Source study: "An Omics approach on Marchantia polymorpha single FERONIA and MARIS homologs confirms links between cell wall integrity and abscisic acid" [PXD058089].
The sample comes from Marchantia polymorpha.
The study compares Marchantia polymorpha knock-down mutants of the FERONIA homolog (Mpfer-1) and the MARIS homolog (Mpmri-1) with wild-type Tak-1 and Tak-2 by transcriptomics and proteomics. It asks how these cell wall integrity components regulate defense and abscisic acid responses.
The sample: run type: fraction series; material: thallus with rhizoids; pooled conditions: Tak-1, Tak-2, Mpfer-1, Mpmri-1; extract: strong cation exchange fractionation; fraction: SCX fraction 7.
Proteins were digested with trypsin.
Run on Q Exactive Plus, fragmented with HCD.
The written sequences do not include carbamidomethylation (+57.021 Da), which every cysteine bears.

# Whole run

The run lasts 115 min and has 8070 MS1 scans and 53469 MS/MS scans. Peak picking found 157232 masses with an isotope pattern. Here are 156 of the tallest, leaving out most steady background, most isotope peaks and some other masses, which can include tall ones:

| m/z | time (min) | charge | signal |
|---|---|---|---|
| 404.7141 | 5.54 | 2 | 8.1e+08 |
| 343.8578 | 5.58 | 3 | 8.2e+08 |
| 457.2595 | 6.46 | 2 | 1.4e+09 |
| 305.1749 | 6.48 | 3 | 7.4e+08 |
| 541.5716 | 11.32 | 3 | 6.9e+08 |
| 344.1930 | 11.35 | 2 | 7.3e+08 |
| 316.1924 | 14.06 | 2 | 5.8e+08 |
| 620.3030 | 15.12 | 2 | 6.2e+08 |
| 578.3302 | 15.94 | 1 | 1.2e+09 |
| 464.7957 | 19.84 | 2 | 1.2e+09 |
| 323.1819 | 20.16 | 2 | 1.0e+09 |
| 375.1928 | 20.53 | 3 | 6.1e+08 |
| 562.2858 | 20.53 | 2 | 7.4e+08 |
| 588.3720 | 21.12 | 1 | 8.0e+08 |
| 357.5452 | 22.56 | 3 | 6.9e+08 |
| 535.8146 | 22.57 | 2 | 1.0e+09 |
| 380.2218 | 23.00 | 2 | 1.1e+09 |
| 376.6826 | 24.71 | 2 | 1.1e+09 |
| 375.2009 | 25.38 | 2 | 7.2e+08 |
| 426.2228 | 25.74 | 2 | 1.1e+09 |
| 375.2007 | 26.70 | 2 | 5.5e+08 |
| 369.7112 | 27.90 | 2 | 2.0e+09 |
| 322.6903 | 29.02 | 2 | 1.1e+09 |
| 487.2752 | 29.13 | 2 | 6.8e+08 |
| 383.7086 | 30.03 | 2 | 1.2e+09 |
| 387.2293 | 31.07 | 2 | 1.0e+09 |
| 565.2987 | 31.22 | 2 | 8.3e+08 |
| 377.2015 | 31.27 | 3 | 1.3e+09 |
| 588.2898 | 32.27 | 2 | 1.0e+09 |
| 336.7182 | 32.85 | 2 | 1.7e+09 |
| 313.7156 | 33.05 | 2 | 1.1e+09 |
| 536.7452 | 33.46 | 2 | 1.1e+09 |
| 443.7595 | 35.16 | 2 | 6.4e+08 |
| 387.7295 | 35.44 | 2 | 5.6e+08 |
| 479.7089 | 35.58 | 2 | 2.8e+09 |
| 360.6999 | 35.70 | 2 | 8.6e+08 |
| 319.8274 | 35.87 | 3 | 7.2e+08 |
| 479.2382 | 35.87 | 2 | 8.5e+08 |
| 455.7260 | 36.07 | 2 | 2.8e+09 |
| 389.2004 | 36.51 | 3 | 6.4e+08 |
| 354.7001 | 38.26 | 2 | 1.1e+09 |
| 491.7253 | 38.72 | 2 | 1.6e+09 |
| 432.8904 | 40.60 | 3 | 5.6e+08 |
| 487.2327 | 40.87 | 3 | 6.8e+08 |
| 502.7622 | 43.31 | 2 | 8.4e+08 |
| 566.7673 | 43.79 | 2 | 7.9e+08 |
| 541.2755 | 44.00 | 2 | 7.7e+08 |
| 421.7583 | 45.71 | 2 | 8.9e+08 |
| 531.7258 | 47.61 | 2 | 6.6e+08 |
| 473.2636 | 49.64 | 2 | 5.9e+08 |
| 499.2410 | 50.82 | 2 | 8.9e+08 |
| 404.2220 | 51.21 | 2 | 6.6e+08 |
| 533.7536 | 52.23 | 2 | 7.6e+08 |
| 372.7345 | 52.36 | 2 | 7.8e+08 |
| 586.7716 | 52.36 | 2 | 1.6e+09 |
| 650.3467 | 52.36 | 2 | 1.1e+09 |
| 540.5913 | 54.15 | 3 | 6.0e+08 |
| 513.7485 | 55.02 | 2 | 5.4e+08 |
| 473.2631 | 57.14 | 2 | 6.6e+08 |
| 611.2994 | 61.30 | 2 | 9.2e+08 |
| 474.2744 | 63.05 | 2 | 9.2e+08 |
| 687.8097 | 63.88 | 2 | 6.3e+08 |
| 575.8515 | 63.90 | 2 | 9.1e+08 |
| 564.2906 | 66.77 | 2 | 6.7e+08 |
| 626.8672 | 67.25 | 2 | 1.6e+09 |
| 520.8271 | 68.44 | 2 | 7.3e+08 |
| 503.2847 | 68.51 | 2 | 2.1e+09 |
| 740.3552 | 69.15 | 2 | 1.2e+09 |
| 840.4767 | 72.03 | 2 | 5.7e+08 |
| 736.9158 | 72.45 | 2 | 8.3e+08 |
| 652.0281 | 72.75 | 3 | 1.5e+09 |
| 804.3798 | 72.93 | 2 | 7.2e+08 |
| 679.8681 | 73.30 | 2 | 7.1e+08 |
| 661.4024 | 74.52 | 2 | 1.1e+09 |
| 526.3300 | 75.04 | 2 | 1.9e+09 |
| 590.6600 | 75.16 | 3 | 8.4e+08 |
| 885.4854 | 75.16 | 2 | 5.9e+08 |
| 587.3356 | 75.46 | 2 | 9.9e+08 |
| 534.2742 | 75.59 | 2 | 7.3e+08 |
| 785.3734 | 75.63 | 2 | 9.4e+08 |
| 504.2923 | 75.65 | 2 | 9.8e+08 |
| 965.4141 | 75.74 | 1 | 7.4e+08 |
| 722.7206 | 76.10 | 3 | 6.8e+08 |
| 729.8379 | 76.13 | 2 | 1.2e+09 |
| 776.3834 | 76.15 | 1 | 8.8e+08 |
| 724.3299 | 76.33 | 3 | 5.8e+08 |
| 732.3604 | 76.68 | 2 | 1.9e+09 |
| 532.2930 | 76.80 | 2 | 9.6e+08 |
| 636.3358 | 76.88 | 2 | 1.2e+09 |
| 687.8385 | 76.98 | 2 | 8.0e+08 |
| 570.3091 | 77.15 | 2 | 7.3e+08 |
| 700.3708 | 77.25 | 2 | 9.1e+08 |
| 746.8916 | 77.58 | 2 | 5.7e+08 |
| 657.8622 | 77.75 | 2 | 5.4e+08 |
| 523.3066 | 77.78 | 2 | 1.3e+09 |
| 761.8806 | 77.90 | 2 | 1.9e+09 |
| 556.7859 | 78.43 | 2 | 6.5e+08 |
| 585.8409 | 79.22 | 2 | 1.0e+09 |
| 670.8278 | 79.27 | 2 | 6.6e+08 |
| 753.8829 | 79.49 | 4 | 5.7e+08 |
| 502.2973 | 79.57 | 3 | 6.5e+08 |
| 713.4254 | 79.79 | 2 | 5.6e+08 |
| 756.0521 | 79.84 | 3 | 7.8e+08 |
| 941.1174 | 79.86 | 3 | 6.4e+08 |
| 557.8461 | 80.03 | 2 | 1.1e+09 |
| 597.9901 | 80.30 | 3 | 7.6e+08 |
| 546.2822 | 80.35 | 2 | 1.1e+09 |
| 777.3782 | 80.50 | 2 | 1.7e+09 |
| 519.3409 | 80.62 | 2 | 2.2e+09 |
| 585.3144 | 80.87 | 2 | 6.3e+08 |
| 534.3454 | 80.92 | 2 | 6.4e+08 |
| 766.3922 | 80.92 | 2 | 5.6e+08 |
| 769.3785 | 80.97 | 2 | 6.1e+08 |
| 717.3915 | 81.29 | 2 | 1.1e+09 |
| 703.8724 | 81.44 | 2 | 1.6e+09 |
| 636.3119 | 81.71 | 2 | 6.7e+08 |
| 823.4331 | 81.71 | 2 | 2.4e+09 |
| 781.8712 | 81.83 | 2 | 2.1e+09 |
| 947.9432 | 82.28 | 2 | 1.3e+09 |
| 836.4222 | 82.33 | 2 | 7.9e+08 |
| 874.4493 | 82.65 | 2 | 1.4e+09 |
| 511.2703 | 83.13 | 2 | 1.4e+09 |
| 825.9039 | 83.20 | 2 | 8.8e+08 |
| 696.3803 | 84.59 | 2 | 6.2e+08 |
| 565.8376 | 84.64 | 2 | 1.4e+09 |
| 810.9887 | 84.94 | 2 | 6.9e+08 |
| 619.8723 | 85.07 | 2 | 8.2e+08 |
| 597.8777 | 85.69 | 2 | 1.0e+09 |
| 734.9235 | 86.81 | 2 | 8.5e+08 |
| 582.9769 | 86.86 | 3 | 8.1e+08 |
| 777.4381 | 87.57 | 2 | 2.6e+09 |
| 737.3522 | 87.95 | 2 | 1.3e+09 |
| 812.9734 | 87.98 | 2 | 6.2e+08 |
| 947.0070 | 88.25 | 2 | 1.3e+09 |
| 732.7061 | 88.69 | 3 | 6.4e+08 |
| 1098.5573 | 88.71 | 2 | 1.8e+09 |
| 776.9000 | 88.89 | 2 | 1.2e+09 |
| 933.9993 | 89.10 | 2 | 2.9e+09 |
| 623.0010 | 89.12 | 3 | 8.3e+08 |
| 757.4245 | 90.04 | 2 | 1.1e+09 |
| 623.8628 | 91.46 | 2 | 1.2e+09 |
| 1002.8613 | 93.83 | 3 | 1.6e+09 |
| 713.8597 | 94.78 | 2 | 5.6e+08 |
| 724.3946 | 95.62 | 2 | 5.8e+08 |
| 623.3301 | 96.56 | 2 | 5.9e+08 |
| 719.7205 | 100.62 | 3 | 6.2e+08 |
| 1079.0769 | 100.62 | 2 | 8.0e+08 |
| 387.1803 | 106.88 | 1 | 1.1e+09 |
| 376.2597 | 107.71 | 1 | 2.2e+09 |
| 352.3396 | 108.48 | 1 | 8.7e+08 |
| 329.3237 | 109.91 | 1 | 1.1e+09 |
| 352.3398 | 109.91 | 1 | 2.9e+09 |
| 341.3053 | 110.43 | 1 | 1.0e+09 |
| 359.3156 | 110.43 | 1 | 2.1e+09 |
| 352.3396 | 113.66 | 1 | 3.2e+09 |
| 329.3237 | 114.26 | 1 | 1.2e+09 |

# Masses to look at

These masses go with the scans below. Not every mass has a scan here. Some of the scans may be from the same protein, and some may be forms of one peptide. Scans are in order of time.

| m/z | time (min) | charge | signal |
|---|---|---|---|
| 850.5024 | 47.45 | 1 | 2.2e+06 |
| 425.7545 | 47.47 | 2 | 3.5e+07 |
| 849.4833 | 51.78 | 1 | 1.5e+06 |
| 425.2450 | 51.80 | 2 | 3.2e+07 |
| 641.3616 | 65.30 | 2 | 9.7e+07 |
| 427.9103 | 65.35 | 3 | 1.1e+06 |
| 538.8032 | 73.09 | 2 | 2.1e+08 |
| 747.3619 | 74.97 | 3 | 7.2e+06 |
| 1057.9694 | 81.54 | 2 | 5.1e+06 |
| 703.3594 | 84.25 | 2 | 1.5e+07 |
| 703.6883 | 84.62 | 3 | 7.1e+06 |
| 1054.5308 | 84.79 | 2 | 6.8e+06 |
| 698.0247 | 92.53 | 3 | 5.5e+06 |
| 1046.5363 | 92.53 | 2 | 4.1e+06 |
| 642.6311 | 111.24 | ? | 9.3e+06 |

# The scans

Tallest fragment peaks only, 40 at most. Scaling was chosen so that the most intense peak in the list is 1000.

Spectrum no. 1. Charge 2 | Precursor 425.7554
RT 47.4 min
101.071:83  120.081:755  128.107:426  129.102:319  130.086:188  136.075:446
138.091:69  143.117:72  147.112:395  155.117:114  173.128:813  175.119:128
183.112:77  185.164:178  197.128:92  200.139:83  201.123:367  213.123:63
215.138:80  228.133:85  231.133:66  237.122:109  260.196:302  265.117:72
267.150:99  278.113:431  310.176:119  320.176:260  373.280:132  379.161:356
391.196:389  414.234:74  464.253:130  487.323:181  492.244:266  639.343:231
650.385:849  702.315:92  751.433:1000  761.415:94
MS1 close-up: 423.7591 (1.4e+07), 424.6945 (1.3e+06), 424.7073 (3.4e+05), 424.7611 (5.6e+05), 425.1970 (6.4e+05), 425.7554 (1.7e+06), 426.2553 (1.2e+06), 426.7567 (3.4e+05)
Potential peptides:
#1 VTYNIIK, secure, 99%
From: a variant or close relative of V-type proton ATPase catalytic subunit A (AXG93_3506s1250, A0A176VMB8)
Explained peaks:
y(1)-H2O 129.102
y(1)-NH3 130.086
imm. Y 136.075
y(1) 147.112
a(2) 173.128
b(2)-H2O 183.112
internal-NI-CO 200.139
b(2) 201.123
internal-NI 228.133
internal-TY-CO 237.122
y(2) 260.196
internal-TY 265.117
internal-YN 278.113
y(3) 373.280
internal-TYN 379.161
internal-YNI 391.196
y(4) 487.323
internal-TYNI 492.244
y(5) 650.385
y(6) 751.433

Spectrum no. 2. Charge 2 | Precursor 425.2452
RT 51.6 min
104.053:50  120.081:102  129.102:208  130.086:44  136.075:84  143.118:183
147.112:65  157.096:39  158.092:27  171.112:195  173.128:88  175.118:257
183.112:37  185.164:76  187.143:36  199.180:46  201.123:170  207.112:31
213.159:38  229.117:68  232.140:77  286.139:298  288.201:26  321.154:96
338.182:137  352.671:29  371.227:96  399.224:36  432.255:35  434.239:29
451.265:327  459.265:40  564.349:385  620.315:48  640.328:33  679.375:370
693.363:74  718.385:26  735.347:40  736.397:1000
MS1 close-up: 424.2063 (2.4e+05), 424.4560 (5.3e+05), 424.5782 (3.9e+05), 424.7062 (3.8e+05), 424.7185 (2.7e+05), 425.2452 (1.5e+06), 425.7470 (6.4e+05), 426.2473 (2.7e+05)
Potential peptides:
#1 LGDIIYR, secure, 99%
From: a variant or close relative of V-type proton ATPase catalytic subunit A (AXG93_3506s1250, A0A176VMB8)
Explained peaks:
imm. Y 136.075
a(2) 143.118
y(1)-NH3 158.092
b(2) 171.112
y(1) 175.118
internal-DI-CO 201.123
internal-DI 229.117
b(3) 286.139
y(2)-NH3 321.154
y(2) 338.182
a(4) 371.227
b(4) 399.224
y(3)-NH3 434.239
y(3) 451.265
y(4) 564.349
y(5) 679.375
y(6)-H2O 718.385
y(6) 736.397

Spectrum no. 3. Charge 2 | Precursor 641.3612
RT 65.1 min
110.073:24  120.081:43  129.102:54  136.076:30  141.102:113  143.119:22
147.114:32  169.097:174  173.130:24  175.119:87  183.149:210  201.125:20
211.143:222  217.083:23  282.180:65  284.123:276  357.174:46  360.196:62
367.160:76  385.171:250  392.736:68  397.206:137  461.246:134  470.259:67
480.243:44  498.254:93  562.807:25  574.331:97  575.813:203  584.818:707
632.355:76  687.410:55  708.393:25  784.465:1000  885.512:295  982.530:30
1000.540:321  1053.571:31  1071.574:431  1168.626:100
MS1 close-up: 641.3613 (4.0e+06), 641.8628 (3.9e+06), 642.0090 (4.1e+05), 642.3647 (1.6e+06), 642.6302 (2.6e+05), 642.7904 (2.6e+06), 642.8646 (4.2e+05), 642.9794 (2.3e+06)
Potential peptides:
#1 LPADTPLLTGQR, secure, 99%
From: V-type proton ATPase catalytic subunit A (AXG93_3506s1250, A0A176VMB8)
Explained peaks:
internal-PA-CO 141.102
internal-PA 169.097
y(1) 175.119
a(2) 183.149
b(2) 211.143
internal-DT 217.083
b(3) 282.180
internal-PAD 284.123
y(3) 360.196
internal-PADT 385.171
y(7)++ 392.736
b(4) 397.206
y(4) 461.246
a(5) 470.259
b(5)-H2O 480.243
b(5) 498.254
y(5) 574.331
y(11)-H2O++ 575.813
y(11)++ 584.818
precursor-H2O++ 632.355
y(6) 687.410
b(7) 708.393
y(7) 784.465
y(8) 885.512
y(9)-H2O 982.530
y(9) 1000.540
y(10)-H2O 1053.571
y(10) 1071.574
y(11) 1168.626

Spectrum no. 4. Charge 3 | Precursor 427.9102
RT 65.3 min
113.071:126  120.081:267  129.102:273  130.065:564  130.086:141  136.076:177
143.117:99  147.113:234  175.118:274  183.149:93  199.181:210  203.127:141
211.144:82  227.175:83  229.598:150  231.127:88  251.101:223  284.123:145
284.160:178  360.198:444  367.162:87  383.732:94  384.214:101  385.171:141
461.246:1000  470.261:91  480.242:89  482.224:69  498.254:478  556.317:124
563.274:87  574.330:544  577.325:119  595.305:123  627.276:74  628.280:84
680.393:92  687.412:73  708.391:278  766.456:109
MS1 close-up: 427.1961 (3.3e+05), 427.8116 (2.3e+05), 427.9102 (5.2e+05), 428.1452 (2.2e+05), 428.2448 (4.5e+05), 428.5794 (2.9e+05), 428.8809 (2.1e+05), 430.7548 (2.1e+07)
The same neutral mass as scan 3, in a different charge state and at about the same time. Recurring here: scan 3's b(2), b(5), b(7), y(1), y(3), y(4), y(5) and y(6).
Potential peptides:
#1 LPADTPLLTGQR, secure, 99%
From: V-type proton ATPase catalytic subunit A (AXG93_3506s1250, A0A176VMB8)
Explained peaks:
y(1) 175.118
a(2) 183.149
internal-LL-CO 199.181
b(2) 211.144
internal-LL 227.175
y(4)++ 231.127
internal-PAD 284.123
y(3) 360.198
y(7)-H2O++ 383.732
internal-PADT 385.171
y(4) 461.246
a(5) 470.261
b(5)-H2O 480.242
internal-PADTP 482.224
b(5) 498.254
y(5)-H2O 556.317
y(5) 574.330
b(6) 595.305
a(7) 680.393
y(6) 687.412
b(7) 708.391
y(7)-H2O 766.456

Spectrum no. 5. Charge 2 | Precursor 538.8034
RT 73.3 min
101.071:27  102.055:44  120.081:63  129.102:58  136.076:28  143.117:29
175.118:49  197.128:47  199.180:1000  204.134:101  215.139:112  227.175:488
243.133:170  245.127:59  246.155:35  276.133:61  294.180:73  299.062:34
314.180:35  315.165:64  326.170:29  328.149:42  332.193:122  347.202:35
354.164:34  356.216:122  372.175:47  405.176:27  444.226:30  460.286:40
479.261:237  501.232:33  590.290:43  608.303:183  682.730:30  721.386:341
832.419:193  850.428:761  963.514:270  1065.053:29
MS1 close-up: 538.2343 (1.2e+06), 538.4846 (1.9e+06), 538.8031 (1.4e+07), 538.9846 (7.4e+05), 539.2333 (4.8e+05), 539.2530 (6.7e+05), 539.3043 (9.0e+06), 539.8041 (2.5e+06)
Potential peptides:
#1 ILELEFQGK, secure, 99%
From: V-type proton ATPase catalytic subunit A (AXG93_3506s1250, A0A176VMB8)
Explained peaks:
imm. Q 101.071
imm. E 102.055
imm. F 120.081
y(1)-H2O 129.102
a(2) 199.180
y(2) 204.134
internal-LE-CO 215.139
b(2) 227.175
internal-LE 243.133
internal-FQ 276.133
y(3)-H2O 314.180
y(3)-NH3 315.165
y(3) 332.193
internal-ELE-H2O 354.164
b(3) 356.216
internal-ELE 372.175
internal-EFQ 405.176
y(4) 479.261
y(5)-H2O 590.290
y(5) 608.303
y(6) 721.386
y(7)-H2O 832.419
y(7) 850.428
y(8) 963.514

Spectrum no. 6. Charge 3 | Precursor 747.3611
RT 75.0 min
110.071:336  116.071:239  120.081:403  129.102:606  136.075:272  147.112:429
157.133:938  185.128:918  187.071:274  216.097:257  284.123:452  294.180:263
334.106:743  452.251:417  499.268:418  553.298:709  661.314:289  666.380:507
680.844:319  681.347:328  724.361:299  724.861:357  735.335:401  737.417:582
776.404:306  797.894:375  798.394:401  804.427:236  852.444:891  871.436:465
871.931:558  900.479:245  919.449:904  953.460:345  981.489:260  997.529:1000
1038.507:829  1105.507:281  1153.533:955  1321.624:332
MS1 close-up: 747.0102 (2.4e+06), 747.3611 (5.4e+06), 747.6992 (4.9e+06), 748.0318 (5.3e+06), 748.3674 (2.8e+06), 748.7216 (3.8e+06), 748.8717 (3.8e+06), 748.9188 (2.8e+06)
Potential peptides:
#1 LASQKFEDPADGEDALTGTFK, secure, 99%
From: a variant or close relative of V-type proton ATPase catalytic subunit A (AXG93_3506s1250, A0A176VMB8)
Explained peaks:
imm. F 120.081
y(1)-H2O 129.102
y(1) 147.112
a(2) 157.133
b(2) 185.128
internal-AD 187.071
internal-SQ 216.097
internal-DPA 284.123
y(2) 294.180
y(4) 452.251
y(5) 553.298
y(13)++ 661.314
y(6) 666.380
y(7) 737.417
b(7) 804.427
y(8) 852.444
b(8) 919.449
y(9) 981.489
y(10) 1038.507
y(11) 1153.533
y(13) 1321.624

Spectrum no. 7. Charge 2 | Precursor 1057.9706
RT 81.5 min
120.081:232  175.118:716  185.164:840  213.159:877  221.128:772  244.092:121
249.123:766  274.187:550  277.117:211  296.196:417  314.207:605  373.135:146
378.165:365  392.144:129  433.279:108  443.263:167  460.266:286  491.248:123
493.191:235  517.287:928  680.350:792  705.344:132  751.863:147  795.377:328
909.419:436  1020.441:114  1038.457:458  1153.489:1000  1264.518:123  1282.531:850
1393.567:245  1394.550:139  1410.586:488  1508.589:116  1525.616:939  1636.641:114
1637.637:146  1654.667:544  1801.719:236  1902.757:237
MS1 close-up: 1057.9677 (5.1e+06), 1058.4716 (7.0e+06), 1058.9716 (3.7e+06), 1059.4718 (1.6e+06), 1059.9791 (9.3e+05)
Potential peptides:
#1 LVTFEDQEDENDYGWVR, secure, 99%
From: a variant or close relative of V-type proton ATPase catalytic subunit A (AXG93_3506s1250, A0A176VMB8)
Explained peaks:
imm. F 120.081
y(1) 175.118
a(2) 185.164
b(2) 213.159
internal-TF-CO 221.128
internal-DQ 244.092
internal-TF 249.123
y(2) 274.187
internal-FE 277.117
b(3)-H2O 296.196
b(3) 314.207
internal-EDQ 373.135
internal-TFE 378.165
internal-FED 392.144
b(4)-H2O 443.263
y(3) 460.266
internal-TFED 493.191
y(4) 517.287
y(5) 680.350
b(6) 705.344
y(6) 795.377
y(7) 909.419
y(8)-H2O 1020.441
y(8) 1038.457
y(9) 1153.489
y(10)-H2O 1264.518
y(10) 1282.531
y(11)-NH3 1393.567
y(11) 1410.586
y(12)-NH3 1508.589
y(12) 1525.616
y(13)-H2O 1636.641
y(13)-H2O iso1 1637.637
y(13) 1654.667
y(14) 1801.719
y(15) 1902.757

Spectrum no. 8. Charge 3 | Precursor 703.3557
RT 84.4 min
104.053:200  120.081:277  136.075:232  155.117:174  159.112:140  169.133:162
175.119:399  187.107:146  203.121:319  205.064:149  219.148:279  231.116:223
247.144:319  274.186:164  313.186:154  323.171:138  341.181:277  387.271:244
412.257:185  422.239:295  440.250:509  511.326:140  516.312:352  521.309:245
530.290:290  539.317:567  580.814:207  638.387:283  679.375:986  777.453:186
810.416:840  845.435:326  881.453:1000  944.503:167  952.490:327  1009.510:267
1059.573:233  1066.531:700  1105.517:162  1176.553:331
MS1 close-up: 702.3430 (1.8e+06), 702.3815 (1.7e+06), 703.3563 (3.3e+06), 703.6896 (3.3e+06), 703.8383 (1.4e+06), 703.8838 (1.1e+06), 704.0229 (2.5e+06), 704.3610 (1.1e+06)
Potential peptides:
#1 VSGPVVVAEGM(ox)GGAAMYELVR, secure, 99%
From: V-type proton ATPase catalytic subunit A (AXG93_3506s1250, A0A176VMB8)
Explained peaks:
imm. M 104.053
imm. Y 136.075
a(2) 159.112
y(1) 175.119
b(2) 187.107
internal-GM(ox) 205.064
y(2) 274.186
a(4) 313.186
b(4)-H2O 323.171
b(4) 341.181
y(3) 387.271
a(5) 412.257
b(5)-H2O 422.239
b(5) 440.250
a(6) 511.326
y(4) 516.312
b(6)-H2O 521.309
b(6) 539.317
b(7) 638.387
y(5) 679.375
y(6) 810.416
y(7) 881.453
y(8) 952.490
y(9) 1009.510
y(10) 1066.531

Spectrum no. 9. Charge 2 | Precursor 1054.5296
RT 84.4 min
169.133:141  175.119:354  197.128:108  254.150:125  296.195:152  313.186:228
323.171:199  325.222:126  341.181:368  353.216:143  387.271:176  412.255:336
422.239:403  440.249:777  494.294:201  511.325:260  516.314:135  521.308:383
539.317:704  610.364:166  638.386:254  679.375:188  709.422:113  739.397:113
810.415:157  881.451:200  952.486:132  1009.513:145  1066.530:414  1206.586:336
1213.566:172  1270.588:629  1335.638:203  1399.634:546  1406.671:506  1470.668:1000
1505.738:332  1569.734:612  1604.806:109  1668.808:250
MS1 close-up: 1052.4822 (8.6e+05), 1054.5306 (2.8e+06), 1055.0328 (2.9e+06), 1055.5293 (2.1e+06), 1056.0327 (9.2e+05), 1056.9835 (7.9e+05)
Same neutral mass as scan 8, at another charge and at about the same time. Recurring here: scan 8's y(3), y(4), y(5), y(6), y(7), y(8), y(9) and y(10).
Potential peptides:
#1 VSGPVVVAEGM(ox)GGAAMYELVR, secure, 98%
From: V-type proton ATPase catalytic subunit A (AXG93_3506s1250, A0A176VMB8)
Explained peaks:
internal-PV-CO 169.133
y(1) 175.119
internal-PV 197.128
internal-GPV 254.150
internal-PVV 296.195
a(4) 313.186
b(4)-H2O 323.171
b(4) 341.181
internal-GPVV 353.216
y(3) 387.271
a(5) 412.255
b(5)-H2O 422.239
b(5) 440.249
a(6) 511.325
y(4) 516.314
b(6)-H2O 521.308
b(6) 539.317
b(7) 638.386
y(5) 679.375
b(8) 709.422
y(6) 810.415
y(7) 881.451
y(8) 952.486
y(9) 1009.513
y(10) 1066.530
y(12)-CH4SO 1206.586
y(11) 1213.566
y(12) 1270.588
y(13)-CH4SO 1335.638
y(13) 1399.634
y(14)-CH4SO 1406.671
y(14) 1470.668
y(15)-CH4SO 1505.738
y(15) 1569.734
y(16)-CH4SO 1604.806
y(16) 1668.808

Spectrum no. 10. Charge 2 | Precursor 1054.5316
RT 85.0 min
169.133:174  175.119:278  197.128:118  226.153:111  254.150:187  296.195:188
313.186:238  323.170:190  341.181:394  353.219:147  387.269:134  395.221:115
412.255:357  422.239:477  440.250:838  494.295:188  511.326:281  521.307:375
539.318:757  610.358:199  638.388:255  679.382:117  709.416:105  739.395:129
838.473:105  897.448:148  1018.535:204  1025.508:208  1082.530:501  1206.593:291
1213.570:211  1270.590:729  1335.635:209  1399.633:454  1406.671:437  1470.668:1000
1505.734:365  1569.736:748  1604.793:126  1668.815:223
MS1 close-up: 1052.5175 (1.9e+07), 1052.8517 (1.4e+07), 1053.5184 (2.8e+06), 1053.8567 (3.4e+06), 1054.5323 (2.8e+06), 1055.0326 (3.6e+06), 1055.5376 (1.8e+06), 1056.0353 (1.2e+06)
The same neutral mass as scan 8, in a different charge state. A modification may sit on another residue here, which would move the fragments between the two sites. Shared peaks include that scan's b(4), b(5), b(6), b(7), y(1), y(3) and y(5).
Potential peptides:
#1 VSGPVVVAEGMGGAAM(ox)YELVR, secure, 98%
From: V-type proton ATPase catalytic subunit A (AXG93_3506s1250, A0A176VMB8)
Explained peaks:
internal-PV-CO 169.133
y(1) 175.119
internal-PV 197.128
internal-GPV 254.150
internal-PVV 296.195
a(4) 313.186
b(4)-H2O 323.170
b(4) 341.181
internal-GPVV 353.219
y(3) 387.269
a(5) 412.255
b(5)-H2O 422.239
b(5) 440.250
a(6) 511.326
b(6)-H2O 521.307
b(6) 539.318
b(7) 638.388
y(5) 679.382
b(9) 838.473
y(7) 897.448
y(10)-CH4SO 1018.535
y(9) 1025.508
y(10) 1082.530
y(12)-CH4SO 1206.593
y(11) 1213.570
y(12) 1270.590
y(13)-CH4SO 1335.635
y(13) 1399.633
y(14)-CH4SO 1406.671
y(14) 1470.668
y(15)-CH4SO 1505.734
y(15) 1569.736
y(16) 1668.815

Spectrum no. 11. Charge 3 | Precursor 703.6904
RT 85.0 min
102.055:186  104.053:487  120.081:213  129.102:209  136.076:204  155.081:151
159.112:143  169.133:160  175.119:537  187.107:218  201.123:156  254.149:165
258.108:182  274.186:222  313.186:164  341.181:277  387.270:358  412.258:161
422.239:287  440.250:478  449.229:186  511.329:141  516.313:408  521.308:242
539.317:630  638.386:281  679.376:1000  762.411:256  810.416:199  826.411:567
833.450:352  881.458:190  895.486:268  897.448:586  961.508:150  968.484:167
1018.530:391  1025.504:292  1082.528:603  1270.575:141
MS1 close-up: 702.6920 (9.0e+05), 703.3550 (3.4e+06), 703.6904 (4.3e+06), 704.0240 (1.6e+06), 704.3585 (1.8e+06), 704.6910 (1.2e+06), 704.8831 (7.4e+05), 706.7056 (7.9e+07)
Potential peptides:
#1 VSGPVVVAEGMGGAAM(ox)YELVR via the M+1 peak, secure, 99%
From: V-type proton ATPase catalytic subunit A (AXG93_3506s1250, A0A176VMB8)
Explained peaks:
imm. E 102.055
imm. M 104.053
imm. Y 136.076
internal-GP 155.081
a(2) 159.112
y(1) 175.119
b(2) 187.107
internal-GPV 254.149
internal-AEG 258.108
y(2) 274.186
a(4) 313.186
b(4) 341.181
y(3) 387.270
b(5)-H2O 422.239
b(5) 440.250
y(7)++ 449.229
y(4) 516.313
b(6)-H2O 521.308
b(6) 539.317
b(7) 638.386
y(5) 679.376
y(6)-CH4SO 762.411
y(6) 826.411
y(7)-CH4SO 833.450
b(10) 895.486
y(7) 897.448
y(9)-CH4SO 961.508
y(8) 968.484
y(10)-CH4SO 1018.530
y(9) 1025.504
y(10) 1082.528

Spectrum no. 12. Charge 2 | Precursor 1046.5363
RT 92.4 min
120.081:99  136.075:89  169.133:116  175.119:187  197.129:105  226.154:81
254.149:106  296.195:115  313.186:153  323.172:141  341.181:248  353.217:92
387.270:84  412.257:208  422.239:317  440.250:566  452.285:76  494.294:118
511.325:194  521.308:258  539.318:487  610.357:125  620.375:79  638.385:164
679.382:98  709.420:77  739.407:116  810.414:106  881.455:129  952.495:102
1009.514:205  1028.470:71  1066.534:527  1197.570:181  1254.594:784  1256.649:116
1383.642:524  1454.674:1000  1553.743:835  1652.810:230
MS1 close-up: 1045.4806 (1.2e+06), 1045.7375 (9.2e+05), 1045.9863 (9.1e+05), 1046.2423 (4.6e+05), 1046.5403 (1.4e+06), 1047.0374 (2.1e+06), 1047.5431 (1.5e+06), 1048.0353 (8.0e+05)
Relative to scan 9, the neutral mass is about 15.99 Da lighter. Recurring here: scan 9's y(1), y(3), y(5), y(6), y(7), y(8), y(9) and y(10). Shifted by that mass: scan 9's y(11) to 1197.570, y(12) to 1254.594, y(13) to 1383.642, y(14) to 1454.674, y(15) to 1553.743.
Potential peptides:
#1 VSGPVVVAEGMGGAAMYELVR, secure, 99%
From: V-type proton ATPase catalytic subunit A (AXG93_3506s1250, A0A176VMB8)
Explained peaks:
imm. Y 136.075
internal-PV-CO 169.133
y(1) 175.119
internal-PV 197.129
internal-GPV 254.149
internal-PVV 296.195
a(4) 313.186
b(4)-H2O 323.172
b(4) 341.181
internal-GPVV 353.217
y(3) 387.270
a(5) 412.257
b(5)-H2O 422.239
b(5) 440.250
a(6) 511.325
b(6)-H2O 521.308
b(6) 539.318
b(7)-H2O 620.375
b(7) 638.385
y(5) 679.382
b(8) 709.420
y(6) 810.414
y(7) 881.455
y(8) 952.495
y(9) 1009.514
y(10) 1066.534
y(11) 1197.570
y(12) 1254.594
y(13) 1383.642
y(14) 1454.674
y(15) 1553.743
y(16) 1652.810

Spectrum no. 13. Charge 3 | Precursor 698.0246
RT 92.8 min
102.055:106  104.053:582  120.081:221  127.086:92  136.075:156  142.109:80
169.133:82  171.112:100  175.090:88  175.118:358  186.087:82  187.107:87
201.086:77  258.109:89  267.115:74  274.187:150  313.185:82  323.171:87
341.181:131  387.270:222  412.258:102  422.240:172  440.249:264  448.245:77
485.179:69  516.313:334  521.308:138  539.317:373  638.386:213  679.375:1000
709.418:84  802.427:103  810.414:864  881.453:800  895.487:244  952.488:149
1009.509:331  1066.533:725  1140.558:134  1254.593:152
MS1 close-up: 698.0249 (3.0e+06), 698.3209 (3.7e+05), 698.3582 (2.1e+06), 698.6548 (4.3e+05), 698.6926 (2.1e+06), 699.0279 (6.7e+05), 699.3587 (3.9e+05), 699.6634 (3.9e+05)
Same neutral mass as scan 12, in a different charge state and at about the same time. Recurring here: scan 12's y(3), y(5), y(6), y(7), y(8), y(9), y(10) and y(12).
Potential peptides:
#1 VSGPVVVAEGMGGAAMYELVR, secure, 99%
From: V-type proton ATPase catalytic subunit A (AXG93_3506s1250, A0A176VMB8)
Explained peaks:
imm. E 102.055
imm. M 104.053
imm. Y 136.075
internal-VA 171.112
y(1) 175.118
internal-GGA 186.087
b(2) 187.107
internal-AE 201.086
internal-AEG 258.109
y(2) 274.187
a(4) 313.185
b(4)-H2O 323.171
b(4) 341.181
y(3) 387.270
b(5)-H2O 422.240
b(5) 440.249
y(4) 516.313
b(6)-H2O 521.308
b(6) 539.317
b(7) 638.386
y(5) 679.375
b(8) 709.418
y(6) 810.414
y(7) 881.453
b(10) 895.487
y(8) 952.488
y(9) 1009.509
y(10) 1066.533
b(13) 1140.558
y(12) 1254.593

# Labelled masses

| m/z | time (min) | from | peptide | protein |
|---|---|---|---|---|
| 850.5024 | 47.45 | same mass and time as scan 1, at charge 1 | VTYNIIK | a variant or close relative of V-type proton ATPase catalytic subunit A (A0A176VMB8) |
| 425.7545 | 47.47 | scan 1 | VTYNIIK | a variant or close relative of V-type proton ATPase catalytic subunit A (A0A176VMB8) |
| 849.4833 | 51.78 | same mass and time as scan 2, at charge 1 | LGDIIYR | a variant or close relative of V-type proton ATPase catalytic subunit A (A0A176VMB8) |
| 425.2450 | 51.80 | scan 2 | LGDIIYR | a variant or close relative of V-type proton ATPase catalytic subunit A (A0A176VMB8) |
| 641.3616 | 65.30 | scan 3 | LPADTPLLTGQR | V-type proton ATPase catalytic subunit A (A0A176VMB8) |
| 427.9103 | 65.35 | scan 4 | LPADTPLLTGQR | V-type proton ATPase catalytic subunit A (A0A176VMB8) |
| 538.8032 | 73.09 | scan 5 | ILELEFQGK | V-type proton ATPase catalytic subunit A (A0A176VMB8) |
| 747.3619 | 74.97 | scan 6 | LASQKFEDPADGEDALTGTFK | a variant or close relative of V-type proton ATPase catalytic subunit A (A0A176VMB8) |
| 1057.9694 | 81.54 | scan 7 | LVTFEDQEDENDYGWVR | a variant or close relative of V-type proton ATPase catalytic subunit A (A0A176VMB8) |
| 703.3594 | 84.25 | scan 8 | VSGPVVVAEGM(ox)GGAAMYELVR | V-type proton ATPase catalytic subunit A (A0A176VMB8) |
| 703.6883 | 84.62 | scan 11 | VSGPVVVAEGMGGAAM(ox)YELVR via the M+1 peak | V-type proton ATPase catalytic subunit A (A0A176VMB8) |
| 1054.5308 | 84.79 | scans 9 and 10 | VSGPVVVAEGMGGAAM(ox)YELVR | V-type proton ATPase catalytic subunit A (A0A176VMB8) |
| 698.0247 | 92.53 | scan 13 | VSGPVVVAEGMGGAAMYELVR | V-type proton ATPase catalytic subunit A (A0A176VMB8) |
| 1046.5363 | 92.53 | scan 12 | VSGPVVVAEGMGGAAMYELVR | V-type proton ATPase catalytic subunit A (A0A176VMB8) |
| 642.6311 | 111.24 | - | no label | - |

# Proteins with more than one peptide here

- Scans 1, 2, 3, 4, 5, 6, 7, 8, 9, 10, 11, 12 and 13: 7 peptides of V-type proton ATPase catalytic subunit A (AXG93_3506s1250, A0A176VMB8) or of its close relatives.